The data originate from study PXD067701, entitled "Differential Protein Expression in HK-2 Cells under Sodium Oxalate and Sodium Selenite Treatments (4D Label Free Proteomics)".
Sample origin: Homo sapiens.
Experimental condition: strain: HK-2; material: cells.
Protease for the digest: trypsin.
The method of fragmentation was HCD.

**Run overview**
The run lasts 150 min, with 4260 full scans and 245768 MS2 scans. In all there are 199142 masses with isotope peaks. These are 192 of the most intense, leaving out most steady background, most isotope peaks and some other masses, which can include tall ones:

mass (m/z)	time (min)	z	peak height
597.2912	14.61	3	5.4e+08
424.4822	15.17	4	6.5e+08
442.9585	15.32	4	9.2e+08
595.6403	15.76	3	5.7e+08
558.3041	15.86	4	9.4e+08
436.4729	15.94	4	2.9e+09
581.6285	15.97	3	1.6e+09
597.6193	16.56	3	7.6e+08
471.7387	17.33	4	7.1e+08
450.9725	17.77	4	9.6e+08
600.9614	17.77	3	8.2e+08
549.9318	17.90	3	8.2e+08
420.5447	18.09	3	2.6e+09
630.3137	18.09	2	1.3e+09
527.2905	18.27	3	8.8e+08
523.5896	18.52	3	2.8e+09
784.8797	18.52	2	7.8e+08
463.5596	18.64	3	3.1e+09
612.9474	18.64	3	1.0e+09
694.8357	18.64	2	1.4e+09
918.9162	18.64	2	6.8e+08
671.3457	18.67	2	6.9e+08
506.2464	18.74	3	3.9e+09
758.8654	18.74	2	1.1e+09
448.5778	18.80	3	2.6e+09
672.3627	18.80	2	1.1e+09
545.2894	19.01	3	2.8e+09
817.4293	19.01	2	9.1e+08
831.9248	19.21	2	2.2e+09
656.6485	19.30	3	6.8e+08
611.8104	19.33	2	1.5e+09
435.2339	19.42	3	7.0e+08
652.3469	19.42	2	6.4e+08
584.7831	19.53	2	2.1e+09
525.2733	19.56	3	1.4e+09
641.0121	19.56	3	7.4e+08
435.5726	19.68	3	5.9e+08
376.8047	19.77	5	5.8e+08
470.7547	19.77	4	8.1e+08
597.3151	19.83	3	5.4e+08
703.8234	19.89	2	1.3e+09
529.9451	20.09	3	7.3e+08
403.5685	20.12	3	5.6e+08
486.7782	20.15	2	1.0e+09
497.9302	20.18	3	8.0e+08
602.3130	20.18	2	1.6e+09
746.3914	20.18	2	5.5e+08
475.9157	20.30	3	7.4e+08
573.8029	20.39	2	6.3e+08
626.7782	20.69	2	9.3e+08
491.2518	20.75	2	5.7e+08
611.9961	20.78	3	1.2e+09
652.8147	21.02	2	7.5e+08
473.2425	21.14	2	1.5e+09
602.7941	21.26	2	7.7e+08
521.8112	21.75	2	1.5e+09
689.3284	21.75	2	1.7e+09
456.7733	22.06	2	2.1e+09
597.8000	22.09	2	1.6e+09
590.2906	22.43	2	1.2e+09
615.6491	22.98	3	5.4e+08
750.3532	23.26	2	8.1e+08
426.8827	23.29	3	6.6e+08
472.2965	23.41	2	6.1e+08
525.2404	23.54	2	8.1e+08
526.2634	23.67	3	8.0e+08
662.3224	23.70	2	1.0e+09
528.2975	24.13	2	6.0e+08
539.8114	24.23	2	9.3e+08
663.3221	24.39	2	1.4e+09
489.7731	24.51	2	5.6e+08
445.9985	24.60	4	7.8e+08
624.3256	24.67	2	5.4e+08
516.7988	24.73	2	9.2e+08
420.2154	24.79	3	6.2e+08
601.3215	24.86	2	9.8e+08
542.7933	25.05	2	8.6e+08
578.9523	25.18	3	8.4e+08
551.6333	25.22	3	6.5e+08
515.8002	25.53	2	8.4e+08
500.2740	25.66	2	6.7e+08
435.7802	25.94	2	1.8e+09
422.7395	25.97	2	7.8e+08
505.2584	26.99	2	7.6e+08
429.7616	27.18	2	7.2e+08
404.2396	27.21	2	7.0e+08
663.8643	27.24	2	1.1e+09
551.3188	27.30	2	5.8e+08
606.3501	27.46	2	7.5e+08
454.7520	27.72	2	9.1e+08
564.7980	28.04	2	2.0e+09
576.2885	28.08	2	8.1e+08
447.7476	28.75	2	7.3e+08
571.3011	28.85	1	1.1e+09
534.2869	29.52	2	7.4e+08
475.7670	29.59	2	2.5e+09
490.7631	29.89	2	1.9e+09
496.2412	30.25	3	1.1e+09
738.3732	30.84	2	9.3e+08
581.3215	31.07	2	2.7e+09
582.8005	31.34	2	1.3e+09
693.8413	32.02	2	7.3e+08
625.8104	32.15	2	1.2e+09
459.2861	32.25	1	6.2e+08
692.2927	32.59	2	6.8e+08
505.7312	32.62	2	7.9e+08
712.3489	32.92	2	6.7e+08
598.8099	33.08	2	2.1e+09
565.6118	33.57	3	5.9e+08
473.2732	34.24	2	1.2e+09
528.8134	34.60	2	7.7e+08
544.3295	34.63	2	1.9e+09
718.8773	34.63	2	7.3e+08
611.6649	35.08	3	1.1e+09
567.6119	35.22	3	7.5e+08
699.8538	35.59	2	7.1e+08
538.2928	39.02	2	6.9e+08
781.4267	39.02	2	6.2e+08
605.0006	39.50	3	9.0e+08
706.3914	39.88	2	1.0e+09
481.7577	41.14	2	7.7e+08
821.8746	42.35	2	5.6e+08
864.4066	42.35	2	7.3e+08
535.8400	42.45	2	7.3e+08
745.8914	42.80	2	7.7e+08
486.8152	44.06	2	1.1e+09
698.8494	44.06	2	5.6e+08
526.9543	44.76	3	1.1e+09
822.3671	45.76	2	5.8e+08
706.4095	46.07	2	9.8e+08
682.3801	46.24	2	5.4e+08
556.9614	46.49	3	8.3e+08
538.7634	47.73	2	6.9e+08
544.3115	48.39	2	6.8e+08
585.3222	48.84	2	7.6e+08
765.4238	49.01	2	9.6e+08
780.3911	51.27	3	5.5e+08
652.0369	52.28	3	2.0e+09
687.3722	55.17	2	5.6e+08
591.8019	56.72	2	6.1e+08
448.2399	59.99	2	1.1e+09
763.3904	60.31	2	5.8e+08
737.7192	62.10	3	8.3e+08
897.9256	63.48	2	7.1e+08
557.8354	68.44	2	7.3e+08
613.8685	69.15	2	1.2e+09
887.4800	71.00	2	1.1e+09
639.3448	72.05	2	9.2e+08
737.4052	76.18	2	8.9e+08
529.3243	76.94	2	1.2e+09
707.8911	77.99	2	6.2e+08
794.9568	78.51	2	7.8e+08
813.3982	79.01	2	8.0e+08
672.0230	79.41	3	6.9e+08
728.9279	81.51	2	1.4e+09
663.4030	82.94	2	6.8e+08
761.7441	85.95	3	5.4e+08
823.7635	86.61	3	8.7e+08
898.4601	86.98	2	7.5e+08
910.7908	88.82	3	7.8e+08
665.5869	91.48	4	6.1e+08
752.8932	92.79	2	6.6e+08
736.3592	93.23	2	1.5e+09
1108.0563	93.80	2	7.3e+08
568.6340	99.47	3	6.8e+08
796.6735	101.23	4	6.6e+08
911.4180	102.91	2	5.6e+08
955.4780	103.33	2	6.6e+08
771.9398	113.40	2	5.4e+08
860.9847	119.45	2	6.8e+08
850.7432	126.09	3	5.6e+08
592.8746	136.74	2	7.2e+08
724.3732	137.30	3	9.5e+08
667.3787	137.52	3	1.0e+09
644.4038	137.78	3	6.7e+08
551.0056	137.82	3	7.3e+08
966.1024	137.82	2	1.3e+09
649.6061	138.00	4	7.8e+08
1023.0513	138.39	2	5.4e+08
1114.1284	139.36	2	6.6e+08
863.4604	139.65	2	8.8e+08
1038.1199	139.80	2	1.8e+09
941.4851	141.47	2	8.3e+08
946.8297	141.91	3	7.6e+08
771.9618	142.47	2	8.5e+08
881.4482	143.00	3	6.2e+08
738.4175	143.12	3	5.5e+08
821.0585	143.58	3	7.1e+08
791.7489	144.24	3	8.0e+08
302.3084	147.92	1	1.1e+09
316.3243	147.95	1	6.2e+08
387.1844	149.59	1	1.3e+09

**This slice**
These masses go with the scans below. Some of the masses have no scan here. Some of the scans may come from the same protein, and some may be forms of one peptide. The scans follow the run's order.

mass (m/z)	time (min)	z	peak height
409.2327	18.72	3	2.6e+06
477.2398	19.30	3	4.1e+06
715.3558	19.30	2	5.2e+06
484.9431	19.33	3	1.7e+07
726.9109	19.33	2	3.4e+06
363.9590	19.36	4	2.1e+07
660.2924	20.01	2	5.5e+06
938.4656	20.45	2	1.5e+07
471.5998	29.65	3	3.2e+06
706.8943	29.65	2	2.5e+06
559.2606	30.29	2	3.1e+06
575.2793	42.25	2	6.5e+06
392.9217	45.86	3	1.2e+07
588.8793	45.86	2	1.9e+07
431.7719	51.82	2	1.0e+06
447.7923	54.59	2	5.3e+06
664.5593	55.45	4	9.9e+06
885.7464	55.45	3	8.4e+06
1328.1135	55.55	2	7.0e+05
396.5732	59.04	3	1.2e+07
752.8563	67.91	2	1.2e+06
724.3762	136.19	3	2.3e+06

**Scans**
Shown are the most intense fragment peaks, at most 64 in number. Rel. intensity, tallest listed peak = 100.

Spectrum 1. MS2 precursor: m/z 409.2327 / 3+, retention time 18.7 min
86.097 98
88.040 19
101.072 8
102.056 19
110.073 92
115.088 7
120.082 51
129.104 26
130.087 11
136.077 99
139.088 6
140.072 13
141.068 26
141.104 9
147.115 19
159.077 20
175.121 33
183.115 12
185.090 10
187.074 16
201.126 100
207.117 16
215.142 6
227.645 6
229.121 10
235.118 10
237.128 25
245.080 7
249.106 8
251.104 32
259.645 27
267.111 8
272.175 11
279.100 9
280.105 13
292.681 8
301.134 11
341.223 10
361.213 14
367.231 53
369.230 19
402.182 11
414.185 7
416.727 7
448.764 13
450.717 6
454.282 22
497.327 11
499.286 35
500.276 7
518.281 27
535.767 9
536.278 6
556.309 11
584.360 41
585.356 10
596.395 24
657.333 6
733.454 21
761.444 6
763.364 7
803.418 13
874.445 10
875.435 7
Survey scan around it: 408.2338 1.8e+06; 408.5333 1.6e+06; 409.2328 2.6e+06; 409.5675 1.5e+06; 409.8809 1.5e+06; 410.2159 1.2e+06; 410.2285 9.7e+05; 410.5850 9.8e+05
Sequence: DLTYHVRPPK, almost certain
Source protein: Calcium uniporter protein, mitochondrial (MCU, Q8NE86)
Matched peaks: Imm-L/I (86.097); a1 (88.040); Imm-H (110.073); y1-H2O (129.104); y1-NH3 (130.087); Imm-Y (136.077); y1 (147.115); a2 (201.126); internal LT (215.142); b2 (229.121); internal YH (301.134); y3 (341.223); y6²⁺ (367.231); internal TYH (402.182); y7²⁺ (448.764); y4 (497.327); y8²⁺ (499.286); internal YHVR (556.309); y5 (596.395); y6 (733.454)

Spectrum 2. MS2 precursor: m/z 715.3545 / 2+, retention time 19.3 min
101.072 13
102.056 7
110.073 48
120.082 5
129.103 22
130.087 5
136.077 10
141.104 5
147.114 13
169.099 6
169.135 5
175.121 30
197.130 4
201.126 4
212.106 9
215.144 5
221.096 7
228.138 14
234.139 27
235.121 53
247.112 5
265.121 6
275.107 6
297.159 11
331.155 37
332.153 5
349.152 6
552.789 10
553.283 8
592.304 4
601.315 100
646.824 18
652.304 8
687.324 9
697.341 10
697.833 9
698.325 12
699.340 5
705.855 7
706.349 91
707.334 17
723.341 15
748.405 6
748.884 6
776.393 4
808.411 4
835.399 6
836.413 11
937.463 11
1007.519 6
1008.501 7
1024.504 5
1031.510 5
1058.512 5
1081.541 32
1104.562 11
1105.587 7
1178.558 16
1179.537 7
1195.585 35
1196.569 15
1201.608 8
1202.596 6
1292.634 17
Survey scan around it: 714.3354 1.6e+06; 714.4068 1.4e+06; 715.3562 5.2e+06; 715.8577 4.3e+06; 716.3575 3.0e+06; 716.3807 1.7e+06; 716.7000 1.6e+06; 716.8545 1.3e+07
Sequence: HPNGSTLASAGFDR, almost certain
Source protein: U5 small nuclear ribonucleoprotein 40 kDa protein (SNRNP40, Q96DI7)
Matched peaks: Imm-H (110.073); Imm-F (120.082); y1 (175.121); internal PN (212.106); b2 (235.121); b3-H2O (331.155); y13²⁺ (646.824); y6 (652.304); precursor-H2O²⁺ (706.349); b7 (707.334); y7 (723.341); y8 (836.413); y9 (937.463); y10 (1024.504); y11 (1081.541); y12-NH3 (1178.558); y12 (1195.585); y13 (1292.634)

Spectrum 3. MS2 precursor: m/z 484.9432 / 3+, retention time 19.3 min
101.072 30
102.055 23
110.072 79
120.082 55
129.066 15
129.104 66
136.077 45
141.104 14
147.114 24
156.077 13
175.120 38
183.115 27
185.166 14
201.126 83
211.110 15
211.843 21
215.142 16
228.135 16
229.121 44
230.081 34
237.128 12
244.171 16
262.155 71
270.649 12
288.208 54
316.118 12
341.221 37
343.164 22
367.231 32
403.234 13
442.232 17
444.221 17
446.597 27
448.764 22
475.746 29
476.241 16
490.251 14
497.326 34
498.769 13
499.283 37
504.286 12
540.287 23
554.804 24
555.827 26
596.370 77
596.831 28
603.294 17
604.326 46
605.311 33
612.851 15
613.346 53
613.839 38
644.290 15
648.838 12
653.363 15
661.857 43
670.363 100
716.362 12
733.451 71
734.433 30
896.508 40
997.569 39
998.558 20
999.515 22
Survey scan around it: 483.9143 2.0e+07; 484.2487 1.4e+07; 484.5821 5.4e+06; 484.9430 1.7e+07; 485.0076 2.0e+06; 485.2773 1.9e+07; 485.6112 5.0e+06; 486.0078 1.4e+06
Relative to scan 1, the neutral mass is about 227.13 Da heavier. The peaks in common include scan 1's y1, y3, y4, y6, y6²⁺, y7²⁺ and y8²⁺.
Sequence: INDLTYHVRPPK, almost certain
Source protein: Calcium uniporter protein, mitochondrial (MCU, Q8NE86)
Matched peaks: Imm-H (110.072); y1-H2O (129.104); Imm-Y (136.077); y1 (147.114); internal DL-CO (201.126); b2-NH3 (211.110); internal LT (215.142); b2 (228.135); internal DL (229.121); y2 (244.171); y3 (341.221); b3 (343.164); y6²⁺ (367.231); y7²⁺ (448.764); y4 (497.326); y8²⁺ (499.283); y9²⁺ (555.827); y10-H2O²⁺ (604.326); b10²⁺ (605.311); y10²⁺ (613.346); y11-NH3²⁺ (661.857); y11²⁺ (670.363); y6 (733.451); y7 (896.508); y8 (997.569)

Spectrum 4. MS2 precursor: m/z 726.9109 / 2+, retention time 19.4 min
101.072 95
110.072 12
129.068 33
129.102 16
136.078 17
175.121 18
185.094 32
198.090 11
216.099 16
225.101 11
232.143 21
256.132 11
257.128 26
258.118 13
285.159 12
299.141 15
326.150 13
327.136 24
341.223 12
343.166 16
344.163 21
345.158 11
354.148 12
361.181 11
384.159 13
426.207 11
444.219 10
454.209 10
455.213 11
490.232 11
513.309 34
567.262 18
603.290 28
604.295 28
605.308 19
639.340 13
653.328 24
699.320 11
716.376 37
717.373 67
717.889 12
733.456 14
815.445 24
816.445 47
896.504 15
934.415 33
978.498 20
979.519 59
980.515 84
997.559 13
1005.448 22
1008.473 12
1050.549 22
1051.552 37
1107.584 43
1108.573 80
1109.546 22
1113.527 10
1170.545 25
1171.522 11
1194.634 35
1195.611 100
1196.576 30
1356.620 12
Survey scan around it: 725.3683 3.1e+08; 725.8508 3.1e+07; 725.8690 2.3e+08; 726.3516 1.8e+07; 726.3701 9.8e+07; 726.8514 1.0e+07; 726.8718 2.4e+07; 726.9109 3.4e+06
Same neutral mass as scan 3, at another charge and at about the same time. The peaks in common include that scan's b3, y3 and y6.
Sequence: INDLTYHVRPPK, more likely than not
Source protein: Calcium uniporter protein, mitochondrial (MCU, Q8NE86), if the peptide is right
Matched peaks: Imm-H (110.072); y1-H2O (129.102); Imm-Y (136.078); y3 (341.223); b3 (343.166); y6 (733.456)

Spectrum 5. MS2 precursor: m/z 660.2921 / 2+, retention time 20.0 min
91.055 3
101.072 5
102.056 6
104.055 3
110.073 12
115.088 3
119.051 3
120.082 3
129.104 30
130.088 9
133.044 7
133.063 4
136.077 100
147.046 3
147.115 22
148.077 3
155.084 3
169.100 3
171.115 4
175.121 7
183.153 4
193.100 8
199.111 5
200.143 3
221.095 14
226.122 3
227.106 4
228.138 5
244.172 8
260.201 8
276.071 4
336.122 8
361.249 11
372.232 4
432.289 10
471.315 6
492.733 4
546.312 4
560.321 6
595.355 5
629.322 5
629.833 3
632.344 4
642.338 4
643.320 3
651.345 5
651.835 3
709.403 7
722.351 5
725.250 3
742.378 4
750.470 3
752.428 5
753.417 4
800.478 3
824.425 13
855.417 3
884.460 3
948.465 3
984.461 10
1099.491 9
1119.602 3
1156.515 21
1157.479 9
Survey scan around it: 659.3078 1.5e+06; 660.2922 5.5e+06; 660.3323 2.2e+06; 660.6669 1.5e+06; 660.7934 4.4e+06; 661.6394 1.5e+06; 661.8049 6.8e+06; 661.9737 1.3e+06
Sequence: YGDC[Carbamidomethyl]DNYATLK, almost certain
Source protein: U5 small nuclear ribonucleoprotein 40 kDa protein (SNRNP40, Q96DI7)
Matched peaks: y1-H2O (129.104); y1-NH3 (130.088); Imm-C(cam) (133.044); Imm-Y (136.077); y1 (147.115); a2 (193.100); b2 (221.095); y2 (260.201); internal DC[Carbamidomethyl] (276.071); b3 (336.122); y3 (361.249); y4 (432.289); y8²⁺ (492.733); y5 (595.355); y6 (709.403); y7 (824.425); y8 (984.461); y9 (1099.491); y10 (1156.515)

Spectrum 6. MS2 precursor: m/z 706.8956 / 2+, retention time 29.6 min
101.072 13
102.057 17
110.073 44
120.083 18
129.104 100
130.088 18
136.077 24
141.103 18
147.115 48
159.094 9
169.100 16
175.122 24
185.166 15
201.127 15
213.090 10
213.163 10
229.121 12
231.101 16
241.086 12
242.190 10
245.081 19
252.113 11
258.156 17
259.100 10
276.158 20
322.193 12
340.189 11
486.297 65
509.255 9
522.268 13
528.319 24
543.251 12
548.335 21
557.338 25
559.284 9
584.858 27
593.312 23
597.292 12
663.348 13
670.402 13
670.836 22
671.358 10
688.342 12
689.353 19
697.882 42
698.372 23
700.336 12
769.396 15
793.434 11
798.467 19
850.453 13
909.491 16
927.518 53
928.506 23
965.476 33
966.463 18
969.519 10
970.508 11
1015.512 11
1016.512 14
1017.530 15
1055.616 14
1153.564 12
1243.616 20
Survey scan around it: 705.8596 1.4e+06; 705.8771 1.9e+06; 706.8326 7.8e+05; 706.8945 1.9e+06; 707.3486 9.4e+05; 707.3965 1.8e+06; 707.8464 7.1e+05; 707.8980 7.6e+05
Sequence: EDLKEQLAPLEK, almost certain
Source protein: Calcium uniporter protein, mitochondrial (MCU, Q8NE86)
Matched peaks: Imm-Q (101.072); a1 (102.057); y1-H2O (129.104); y1-NH3 (130.088); y1 (147.115); b2 (245.081); y2 (276.158); internal PLE (340.189); y4 (486.297); y9²⁺ (528.319); y5 (557.338); y10²⁺ (584.858); b5-H2O (597.292); y6 (670.402); precursor-H2O²⁺ (697.882); precursor-NH3²⁺ (698.372); y7 (798.467); y8-H2O (909.491); y8 (927.518); y9 (1055.616)

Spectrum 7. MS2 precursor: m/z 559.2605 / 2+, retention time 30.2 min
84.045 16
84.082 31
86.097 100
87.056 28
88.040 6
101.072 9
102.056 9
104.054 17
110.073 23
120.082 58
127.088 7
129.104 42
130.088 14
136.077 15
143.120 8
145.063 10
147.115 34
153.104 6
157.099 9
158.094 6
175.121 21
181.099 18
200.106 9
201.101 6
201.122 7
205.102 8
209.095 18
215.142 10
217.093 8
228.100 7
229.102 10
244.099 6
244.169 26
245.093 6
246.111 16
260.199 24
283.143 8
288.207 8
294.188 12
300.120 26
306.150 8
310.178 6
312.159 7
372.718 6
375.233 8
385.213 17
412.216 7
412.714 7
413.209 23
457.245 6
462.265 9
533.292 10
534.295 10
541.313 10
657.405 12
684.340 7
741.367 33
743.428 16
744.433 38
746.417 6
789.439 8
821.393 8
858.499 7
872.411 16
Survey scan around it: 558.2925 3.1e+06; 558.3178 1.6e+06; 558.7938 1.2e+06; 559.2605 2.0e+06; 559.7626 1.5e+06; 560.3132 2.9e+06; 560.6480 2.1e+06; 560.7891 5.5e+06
Sequence: SGTMGFNEFK, almost certain
Source protein: Sorcin (SRI, P30626)
Matched peaks: Imm-E-H2O (84.045); Imm-K-NH3 (84.082); Imm-N (87.056); Imm-E (102.056); Imm-M (104.054); Imm-F (120.082); y1-H2O (129.104); y1-NH3 (130.088); b2 (145.063); y1 (147.115); b3-H2O (228.100); b3 (246.111); y2 (294.188); y5 (684.340); y6 (741.367); y7 (872.411)

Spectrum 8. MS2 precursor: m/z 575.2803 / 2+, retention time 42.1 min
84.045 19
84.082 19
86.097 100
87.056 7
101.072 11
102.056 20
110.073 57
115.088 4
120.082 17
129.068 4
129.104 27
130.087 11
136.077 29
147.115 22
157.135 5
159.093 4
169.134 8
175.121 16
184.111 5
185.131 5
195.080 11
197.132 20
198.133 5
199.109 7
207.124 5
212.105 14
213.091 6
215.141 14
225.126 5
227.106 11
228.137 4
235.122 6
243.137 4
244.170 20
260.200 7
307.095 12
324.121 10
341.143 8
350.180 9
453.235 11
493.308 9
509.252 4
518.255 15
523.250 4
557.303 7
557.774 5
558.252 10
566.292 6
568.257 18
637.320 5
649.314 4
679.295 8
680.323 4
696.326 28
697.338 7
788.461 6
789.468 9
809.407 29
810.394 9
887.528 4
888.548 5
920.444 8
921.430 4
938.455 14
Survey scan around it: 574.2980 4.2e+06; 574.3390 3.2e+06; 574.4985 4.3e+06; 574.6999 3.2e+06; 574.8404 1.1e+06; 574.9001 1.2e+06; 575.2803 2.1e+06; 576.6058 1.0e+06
Sequence: NPEIQDFMR, almost certain
Source protein: Beta-hexosaminidase subunit alpha (HEXA, P06865)
Matched peaks: Imm-E-H2O (84.045); Imm-L/I (86.097); a1 (87.056); Imm-Q (101.072); Imm-E (102.056); Imm-F (120.082); y1 (175.121); a2 (184.111); b2-NH3 (195.080); internal PE-CO (199.109); b2 (212.105); internal EI-CO (215.141); internal EI-H2O (225.126); internal PE (227.106); internal EI (243.137); b3-NH3 (324.121); b3 (341.143); y3 (453.235); y8-H2O²⁺ (509.252); y8²⁺ (518.255); y4 (568.257); y5-NH3 (679.295); y5 (696.326); y6 (809.407); y7-H2O (920.444); y7-NH3 (921.430); y7 (938.455)

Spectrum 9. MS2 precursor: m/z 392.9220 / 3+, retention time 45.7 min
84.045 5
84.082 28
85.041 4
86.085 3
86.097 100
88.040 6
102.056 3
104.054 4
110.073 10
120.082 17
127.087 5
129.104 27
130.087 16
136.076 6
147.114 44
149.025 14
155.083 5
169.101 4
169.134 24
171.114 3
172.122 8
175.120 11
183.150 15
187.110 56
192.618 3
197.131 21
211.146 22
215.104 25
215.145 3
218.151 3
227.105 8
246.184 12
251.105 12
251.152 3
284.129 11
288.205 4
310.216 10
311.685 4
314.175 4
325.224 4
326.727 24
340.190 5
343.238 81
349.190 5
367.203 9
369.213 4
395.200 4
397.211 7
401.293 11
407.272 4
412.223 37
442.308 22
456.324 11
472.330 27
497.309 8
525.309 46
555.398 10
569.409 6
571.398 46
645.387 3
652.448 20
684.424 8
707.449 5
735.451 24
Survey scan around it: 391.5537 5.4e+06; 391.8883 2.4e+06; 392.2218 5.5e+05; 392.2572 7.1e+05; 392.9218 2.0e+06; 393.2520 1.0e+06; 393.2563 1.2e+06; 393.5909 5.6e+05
Sequence: KGPELPLVPVK, almost certain
Source protein: U5 small nuclear ribonucleoprotein 40 kDa protein (SNRNP40, Q96DI7)
Matched peaks: Imm-E-H2O (84.045); Imm-K-NH3 (84.082); Imm-L/I (86.097); Imm-E (102.056); internal GP-CO (127.087); y1-H2O (129.104); y1-NH3 (130.087); y1 (147.114); internal GP (155.083); b2-NH3 (169.101); internal VP-CO (169.134); y3²⁺ (172.122); internal LP-CO (183.150); internal VP (197.131); internal LP (211.146); internal PE (227.105); y2 (246.184); internal GPE (284.129); internal PLV (310.216); b6²⁺ (311.685); y3-H2O (325.224); y6²⁺ (326.727); internal PEL (340.190); y3 (343.238); b4-NH3 (395.200); internal GPEL (397.211); internal PLVP (407.272); b4 (412.223); y4 (442.308); b5 (525.309); y5 (555.398); y6 (652.448); a7 (707.449); b7 (735.451)

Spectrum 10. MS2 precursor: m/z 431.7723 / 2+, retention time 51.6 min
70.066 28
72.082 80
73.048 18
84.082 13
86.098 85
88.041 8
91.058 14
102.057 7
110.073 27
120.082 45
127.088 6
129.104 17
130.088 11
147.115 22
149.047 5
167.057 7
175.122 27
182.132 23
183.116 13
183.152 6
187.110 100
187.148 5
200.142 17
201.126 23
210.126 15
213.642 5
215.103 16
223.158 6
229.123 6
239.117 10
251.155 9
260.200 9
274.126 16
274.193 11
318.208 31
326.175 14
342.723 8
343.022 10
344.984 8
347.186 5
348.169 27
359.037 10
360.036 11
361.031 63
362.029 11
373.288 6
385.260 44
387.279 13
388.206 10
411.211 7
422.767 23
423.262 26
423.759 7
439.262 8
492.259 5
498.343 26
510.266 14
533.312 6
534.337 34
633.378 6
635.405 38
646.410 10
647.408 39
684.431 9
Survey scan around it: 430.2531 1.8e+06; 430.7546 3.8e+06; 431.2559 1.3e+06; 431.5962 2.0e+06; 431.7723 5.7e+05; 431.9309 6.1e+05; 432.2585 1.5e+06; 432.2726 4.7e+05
Sequence: QVHLPLR, highly likely
Source protein: Calcium uniporter protein, mitochondrial (MCU, Q8NE86)
Matched peaks: Imm-P (70.066); Imm-V (72.082); Imm-L/I (86.098); Imm-H (110.073); y1 (175.122); a2 (200.142); b2-H2O (210.126); y5²⁺ (318.208); b3-H2O (347.186); b3-NH3 (348.169); y3 (385.260); precursor-H2O²⁺ (422.767); precursor-NH3²⁺ (423.262); y4 (498.343); y5 (635.405)

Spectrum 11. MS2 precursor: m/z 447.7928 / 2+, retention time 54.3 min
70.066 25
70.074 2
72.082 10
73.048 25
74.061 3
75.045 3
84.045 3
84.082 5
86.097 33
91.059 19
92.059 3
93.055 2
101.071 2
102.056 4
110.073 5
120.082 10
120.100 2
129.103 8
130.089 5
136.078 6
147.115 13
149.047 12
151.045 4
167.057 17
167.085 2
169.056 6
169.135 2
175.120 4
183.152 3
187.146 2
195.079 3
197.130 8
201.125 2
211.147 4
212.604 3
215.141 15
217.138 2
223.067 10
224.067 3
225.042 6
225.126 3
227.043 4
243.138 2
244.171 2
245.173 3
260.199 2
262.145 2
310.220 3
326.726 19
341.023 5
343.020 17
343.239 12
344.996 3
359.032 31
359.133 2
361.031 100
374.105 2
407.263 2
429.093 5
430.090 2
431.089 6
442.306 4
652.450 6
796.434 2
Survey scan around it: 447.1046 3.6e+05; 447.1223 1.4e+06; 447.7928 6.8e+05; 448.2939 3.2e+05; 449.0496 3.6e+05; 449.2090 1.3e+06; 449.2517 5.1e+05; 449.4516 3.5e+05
Compared with scan 9, the neutral mass is about 282.17 Da lighter. Recurring here: that scan's y1, y3, y4, y6 and y6²⁺. Shifted by that mass: scan 9's b5 to 243.138 (b2 here).
Sequence: ELPLVPVK, highly likely
Source protein: U5 small nuclear ribonucleoprotein 40 kDa protein (SNRNP40, Q96DI7)
Matched peaks: Imm-P (70.066); Imm-V (72.082); Imm-E-H2O (84.045); Imm-K-NH3 (84.082); Imm-L/I (86.097); a1 (102.056); y1-H2O (129.103); y1-NH3 (130.089); y1 (147.115); a2 (215.141); b2-H2O (225.126); b2 (243.138); internal PLV (310.220); y6²⁺ (326.726); y3 (343.239); y4 (442.306); y6 (652.450)

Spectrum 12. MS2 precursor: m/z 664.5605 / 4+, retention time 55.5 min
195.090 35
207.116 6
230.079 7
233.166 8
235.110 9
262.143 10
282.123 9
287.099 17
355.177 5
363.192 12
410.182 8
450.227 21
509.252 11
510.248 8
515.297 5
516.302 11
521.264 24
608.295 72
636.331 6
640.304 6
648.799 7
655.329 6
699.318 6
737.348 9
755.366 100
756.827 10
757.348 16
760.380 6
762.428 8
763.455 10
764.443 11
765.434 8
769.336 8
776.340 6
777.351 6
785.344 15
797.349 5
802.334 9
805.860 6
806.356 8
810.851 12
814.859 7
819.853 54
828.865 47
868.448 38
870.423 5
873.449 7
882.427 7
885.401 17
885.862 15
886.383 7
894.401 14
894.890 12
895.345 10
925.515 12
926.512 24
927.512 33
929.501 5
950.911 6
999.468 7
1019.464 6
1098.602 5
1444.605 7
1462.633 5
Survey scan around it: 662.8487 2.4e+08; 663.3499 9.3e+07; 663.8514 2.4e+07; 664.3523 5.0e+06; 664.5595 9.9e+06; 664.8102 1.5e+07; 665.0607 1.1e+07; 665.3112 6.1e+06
Sequence: GHSGAVMELHYNTDGSMLFSASTDK, almost certain
Source protein: U5 small nuclear ribonucleoprotein 40 kDa protein (SNRNP40, Q96DI7)
Matched peaks: b2 (195.090); internal FS-CO (207.116); internal FS (235.110); y2 (262.143); b3 (282.123); y3 (363.192); b5 (410.182); y4 (450.227); b6 (509.252); b10²⁺ (510.248); y5 (521.264); y6 (608.295); b12²⁺ (648.799); b13²⁺ (699.318); y7-H2O (737.348); y7 (755.366); b14²⁺ (756.827); b8 (769.336); b15-H2O²⁺ (776.340); b15²⁺ (785.344); b16-H2O²⁺ (819.853); b16²⁺ (828.865); y8 (868.448); b9 (882.427); b17-NH3²⁺ (885.862); y18-H2O²⁺ (999.468)

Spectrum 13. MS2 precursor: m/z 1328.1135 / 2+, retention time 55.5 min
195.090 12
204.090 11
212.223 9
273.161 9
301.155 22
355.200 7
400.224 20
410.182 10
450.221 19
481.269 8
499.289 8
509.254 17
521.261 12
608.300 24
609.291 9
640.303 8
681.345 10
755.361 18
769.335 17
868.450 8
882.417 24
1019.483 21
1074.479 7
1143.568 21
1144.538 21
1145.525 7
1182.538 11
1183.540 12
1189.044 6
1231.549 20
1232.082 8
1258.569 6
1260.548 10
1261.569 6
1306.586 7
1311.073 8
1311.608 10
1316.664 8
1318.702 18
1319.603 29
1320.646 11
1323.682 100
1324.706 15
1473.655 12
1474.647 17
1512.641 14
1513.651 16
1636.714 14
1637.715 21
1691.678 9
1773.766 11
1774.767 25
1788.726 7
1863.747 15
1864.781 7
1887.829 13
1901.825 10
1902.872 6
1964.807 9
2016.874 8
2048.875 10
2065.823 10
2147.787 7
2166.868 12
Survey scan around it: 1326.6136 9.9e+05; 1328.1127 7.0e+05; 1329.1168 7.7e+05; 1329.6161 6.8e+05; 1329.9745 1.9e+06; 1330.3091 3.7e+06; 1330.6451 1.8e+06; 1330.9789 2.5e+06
Same neutral mass as scan 12, at another charge and at about the same time. Recurring here: that scan's b6, b8, b9, y4, y5, y6, y7 and y8.
Sequence: GHSGAVMELHYNTDGSMLFSASTDK, almost certain
Source protein: U5 small nuclear ribonucleoprotein 40 kDa protein (SNRNP40, Q96DI7)
Matched peaks: b2 (195.090); b5 (410.182); y4 (450.221); b6 (509.254); y5 (521.261); y6 (608.300); b7 (640.303); y7 (755.361); b8 (769.335); y8 (868.450); b9 (882.417); b10 (1019.483); b11 (1182.538); b11 13C (1183.540); b23-NH3²⁺ (1189.044); y12 (1258.569); precursor-NH3²⁺ (1319.603); y14 (1473.655); y14 13C (1474.647); b14 (1512.641); b14 13C (1513.651); y15 (1636.714); y15 13C (1637.715); y16 (1773.766)

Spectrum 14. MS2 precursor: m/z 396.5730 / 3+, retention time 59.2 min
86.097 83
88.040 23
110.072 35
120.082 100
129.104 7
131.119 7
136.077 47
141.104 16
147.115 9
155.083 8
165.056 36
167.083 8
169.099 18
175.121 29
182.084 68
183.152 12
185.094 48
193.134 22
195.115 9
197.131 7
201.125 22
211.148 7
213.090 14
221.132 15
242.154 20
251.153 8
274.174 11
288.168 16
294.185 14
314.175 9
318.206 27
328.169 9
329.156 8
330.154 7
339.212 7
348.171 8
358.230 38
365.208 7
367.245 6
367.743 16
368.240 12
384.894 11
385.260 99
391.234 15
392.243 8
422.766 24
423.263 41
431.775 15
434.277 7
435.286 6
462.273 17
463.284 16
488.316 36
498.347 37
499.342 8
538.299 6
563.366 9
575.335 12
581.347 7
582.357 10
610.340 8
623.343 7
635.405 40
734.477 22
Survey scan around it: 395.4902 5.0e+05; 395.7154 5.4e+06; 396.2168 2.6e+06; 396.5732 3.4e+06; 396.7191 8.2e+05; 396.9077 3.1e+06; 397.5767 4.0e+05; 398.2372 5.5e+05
Against scan 10, this peptide measures about 325.17 Da heavier. Recurring here: that scan's y1, y3, y4, y5 and y5²⁺.
Sequence: DPLQVHLPLR, almost certain
Source protein: Calcium uniporter protein, mitochondrial (MCU, Q8NE86)
Matched peaks: Imm-L/I (86.097); a1 (88.040); Imm-H (110.072); y1 (175.121); internal PL-CO (183.152); a2 (185.094); y3²⁺ (193.134); internal PL (211.148); b2 (213.090); internal LQ (242.154); internal HL (251.153); y5²⁺ (318.206); y9³⁺ (358.230); y6²⁺ (367.743); y3 (385.260); y7-NH3²⁺ (423.263); y7²⁺ (431.775); y8²⁺ (488.316); y4 (498.347); internal PLQVH (575.335); y5 (635.405); y6 (734.477)

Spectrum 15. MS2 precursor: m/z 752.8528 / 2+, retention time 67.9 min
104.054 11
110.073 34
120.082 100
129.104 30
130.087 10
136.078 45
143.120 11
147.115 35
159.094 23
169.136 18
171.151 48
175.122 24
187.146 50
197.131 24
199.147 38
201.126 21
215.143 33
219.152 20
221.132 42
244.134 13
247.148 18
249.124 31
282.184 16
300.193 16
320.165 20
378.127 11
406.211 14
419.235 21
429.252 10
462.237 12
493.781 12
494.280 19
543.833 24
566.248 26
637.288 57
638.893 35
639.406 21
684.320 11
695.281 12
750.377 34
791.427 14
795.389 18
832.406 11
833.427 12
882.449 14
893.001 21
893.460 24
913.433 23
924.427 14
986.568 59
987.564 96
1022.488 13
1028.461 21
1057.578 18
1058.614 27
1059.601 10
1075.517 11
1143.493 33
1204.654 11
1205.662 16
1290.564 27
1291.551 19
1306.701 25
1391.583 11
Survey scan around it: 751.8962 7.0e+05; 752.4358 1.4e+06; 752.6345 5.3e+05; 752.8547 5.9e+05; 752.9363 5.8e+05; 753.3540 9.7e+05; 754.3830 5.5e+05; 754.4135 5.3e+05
Sequence: ITFDDYIAC[Carbamidomethyl]C[Carbamidomethyl]VK, almost certain
Source protein: Sorcin (SRI, P30626)
Matched peaks: Imm-F (120.082); y1-H2O (129.104); y1-NH3 (130.087); Imm-Y (136.078); y1 (147.115); a2 (187.146); b2-H2O (197.131); b2 (215.143); y3 (406.211); y4 (566.248); y5 (637.288); y6 (750.377); y7 (913.433); y8 (1028.461); y9 (1143.493); y10 (1290.564); y11 (1391.583)

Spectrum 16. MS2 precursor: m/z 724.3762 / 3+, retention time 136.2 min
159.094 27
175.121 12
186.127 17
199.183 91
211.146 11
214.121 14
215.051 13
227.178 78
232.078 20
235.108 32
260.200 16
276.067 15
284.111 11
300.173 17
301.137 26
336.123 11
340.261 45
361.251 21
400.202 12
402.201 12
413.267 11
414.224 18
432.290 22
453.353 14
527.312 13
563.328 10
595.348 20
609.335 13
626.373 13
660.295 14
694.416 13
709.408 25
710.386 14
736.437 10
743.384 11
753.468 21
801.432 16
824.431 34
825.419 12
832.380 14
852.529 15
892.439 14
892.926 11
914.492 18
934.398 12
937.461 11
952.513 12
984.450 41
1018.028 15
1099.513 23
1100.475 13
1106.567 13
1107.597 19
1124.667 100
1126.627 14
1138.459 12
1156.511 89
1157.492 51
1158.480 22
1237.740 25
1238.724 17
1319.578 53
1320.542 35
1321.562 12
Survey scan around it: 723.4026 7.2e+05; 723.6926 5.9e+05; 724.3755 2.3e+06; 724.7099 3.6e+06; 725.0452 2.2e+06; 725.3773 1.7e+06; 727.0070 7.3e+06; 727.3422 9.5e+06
Against scan 5, this peptide measures about 851.54 Da heavier. The peaks in common include that scan's y2, y3, y4, y5, y6, y7, y8 and y10.
Sequence: LILLWNVYGDC[Carbamidomethyl]DNYATLK, almost certain
Source protein: U5 small nuclear ribonucleoprotein 40 kDa protein (SNRNP40, Q96DI7)
Matched peaks: Imm-W (159.094); a2 (199.183); b2 (227.178); y2 (260.200); internal YGD (336.123); b3 (340.261); y3 (361.251); internal WNV (400.202); y4 (432.290); b4 (453.353); y5 (595.348); y11²⁺ (660.295); y6 (709.408); b6-NH3 (736.437); b6 (753.468); y7 (824.431); b7 (852.529); y8 (984.450); y10 (1156.511); y11 (1319.578)

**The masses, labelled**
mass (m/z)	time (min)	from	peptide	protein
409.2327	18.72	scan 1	DLTYHVRPPK	MCU
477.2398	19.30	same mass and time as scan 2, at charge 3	HPNGSTLASAGFDR	SNRNP40
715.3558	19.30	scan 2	HPNGSTLASAGFDR	SNRNP40
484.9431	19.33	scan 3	INDLTYHVRPPK	MCU
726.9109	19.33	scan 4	INDLTYHVRPPK (uncertain)	MCU, if the peptide is right
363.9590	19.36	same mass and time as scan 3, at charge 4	INDLTYHVRPPK	MCU
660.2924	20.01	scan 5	YGDC[Carbamidomethyl]DNYATLK	SNRNP40
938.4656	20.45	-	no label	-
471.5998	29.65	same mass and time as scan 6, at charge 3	EDLKEQLAPLEK	MCU
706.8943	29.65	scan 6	EDLKEQLAPLEK	MCU
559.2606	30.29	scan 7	SGTMGFNEFK	SRI
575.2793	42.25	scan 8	NPEIQDFMR	HEXA
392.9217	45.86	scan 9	KGPELPLVPVK	SNRNP40
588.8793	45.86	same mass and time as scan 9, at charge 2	KGPELPLVPVK	SNRNP40
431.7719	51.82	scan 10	QVHLPLR	MCU
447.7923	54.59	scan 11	ELPLVPVK	SNRNP40
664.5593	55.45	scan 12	GHSGAVMELHYNTDGSMLFSASTDK	SNRNP40
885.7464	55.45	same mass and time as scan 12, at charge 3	GHSGAVMELHYNTDGSMLFSASTDK	SNRNP40
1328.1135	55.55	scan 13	GHSGAVMELHYNTDGSMLFSASTDK	SNRNP40
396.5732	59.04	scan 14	DPLQVHLPLR	MCU
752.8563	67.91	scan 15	ITFDDYIAC[Carbamidomethyl]C[Carbamidomethyl]VK	SRI
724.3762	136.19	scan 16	LILLWNVYGDC[Carbamidomethyl]DNYATLK	SNRNP40

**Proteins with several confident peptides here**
- Scans 1, 3, 6, 10 and 14: 5 peptides of Calcium uniporter protein, mitochondrial (MCU, Q8NE86). These scans cover residues 153-164, 208-219 and 336-345 of its 351 residues. Scan 4 may belong here too.
- Scans 2, 5, 9, 11, 12, 13 and 16: 6 peptides of U5 small nuclear ribonucleoprotein 40 kDa protein (SNRNP40, Q96DI7). These scans cover residues 8-18 and 75-131 of its 357 residues.
- Scans 7 and 15: 2 peptides of Sorcin (SRI, P30626). These scans cover residues 87-96 and 154-165 of its 198 residues.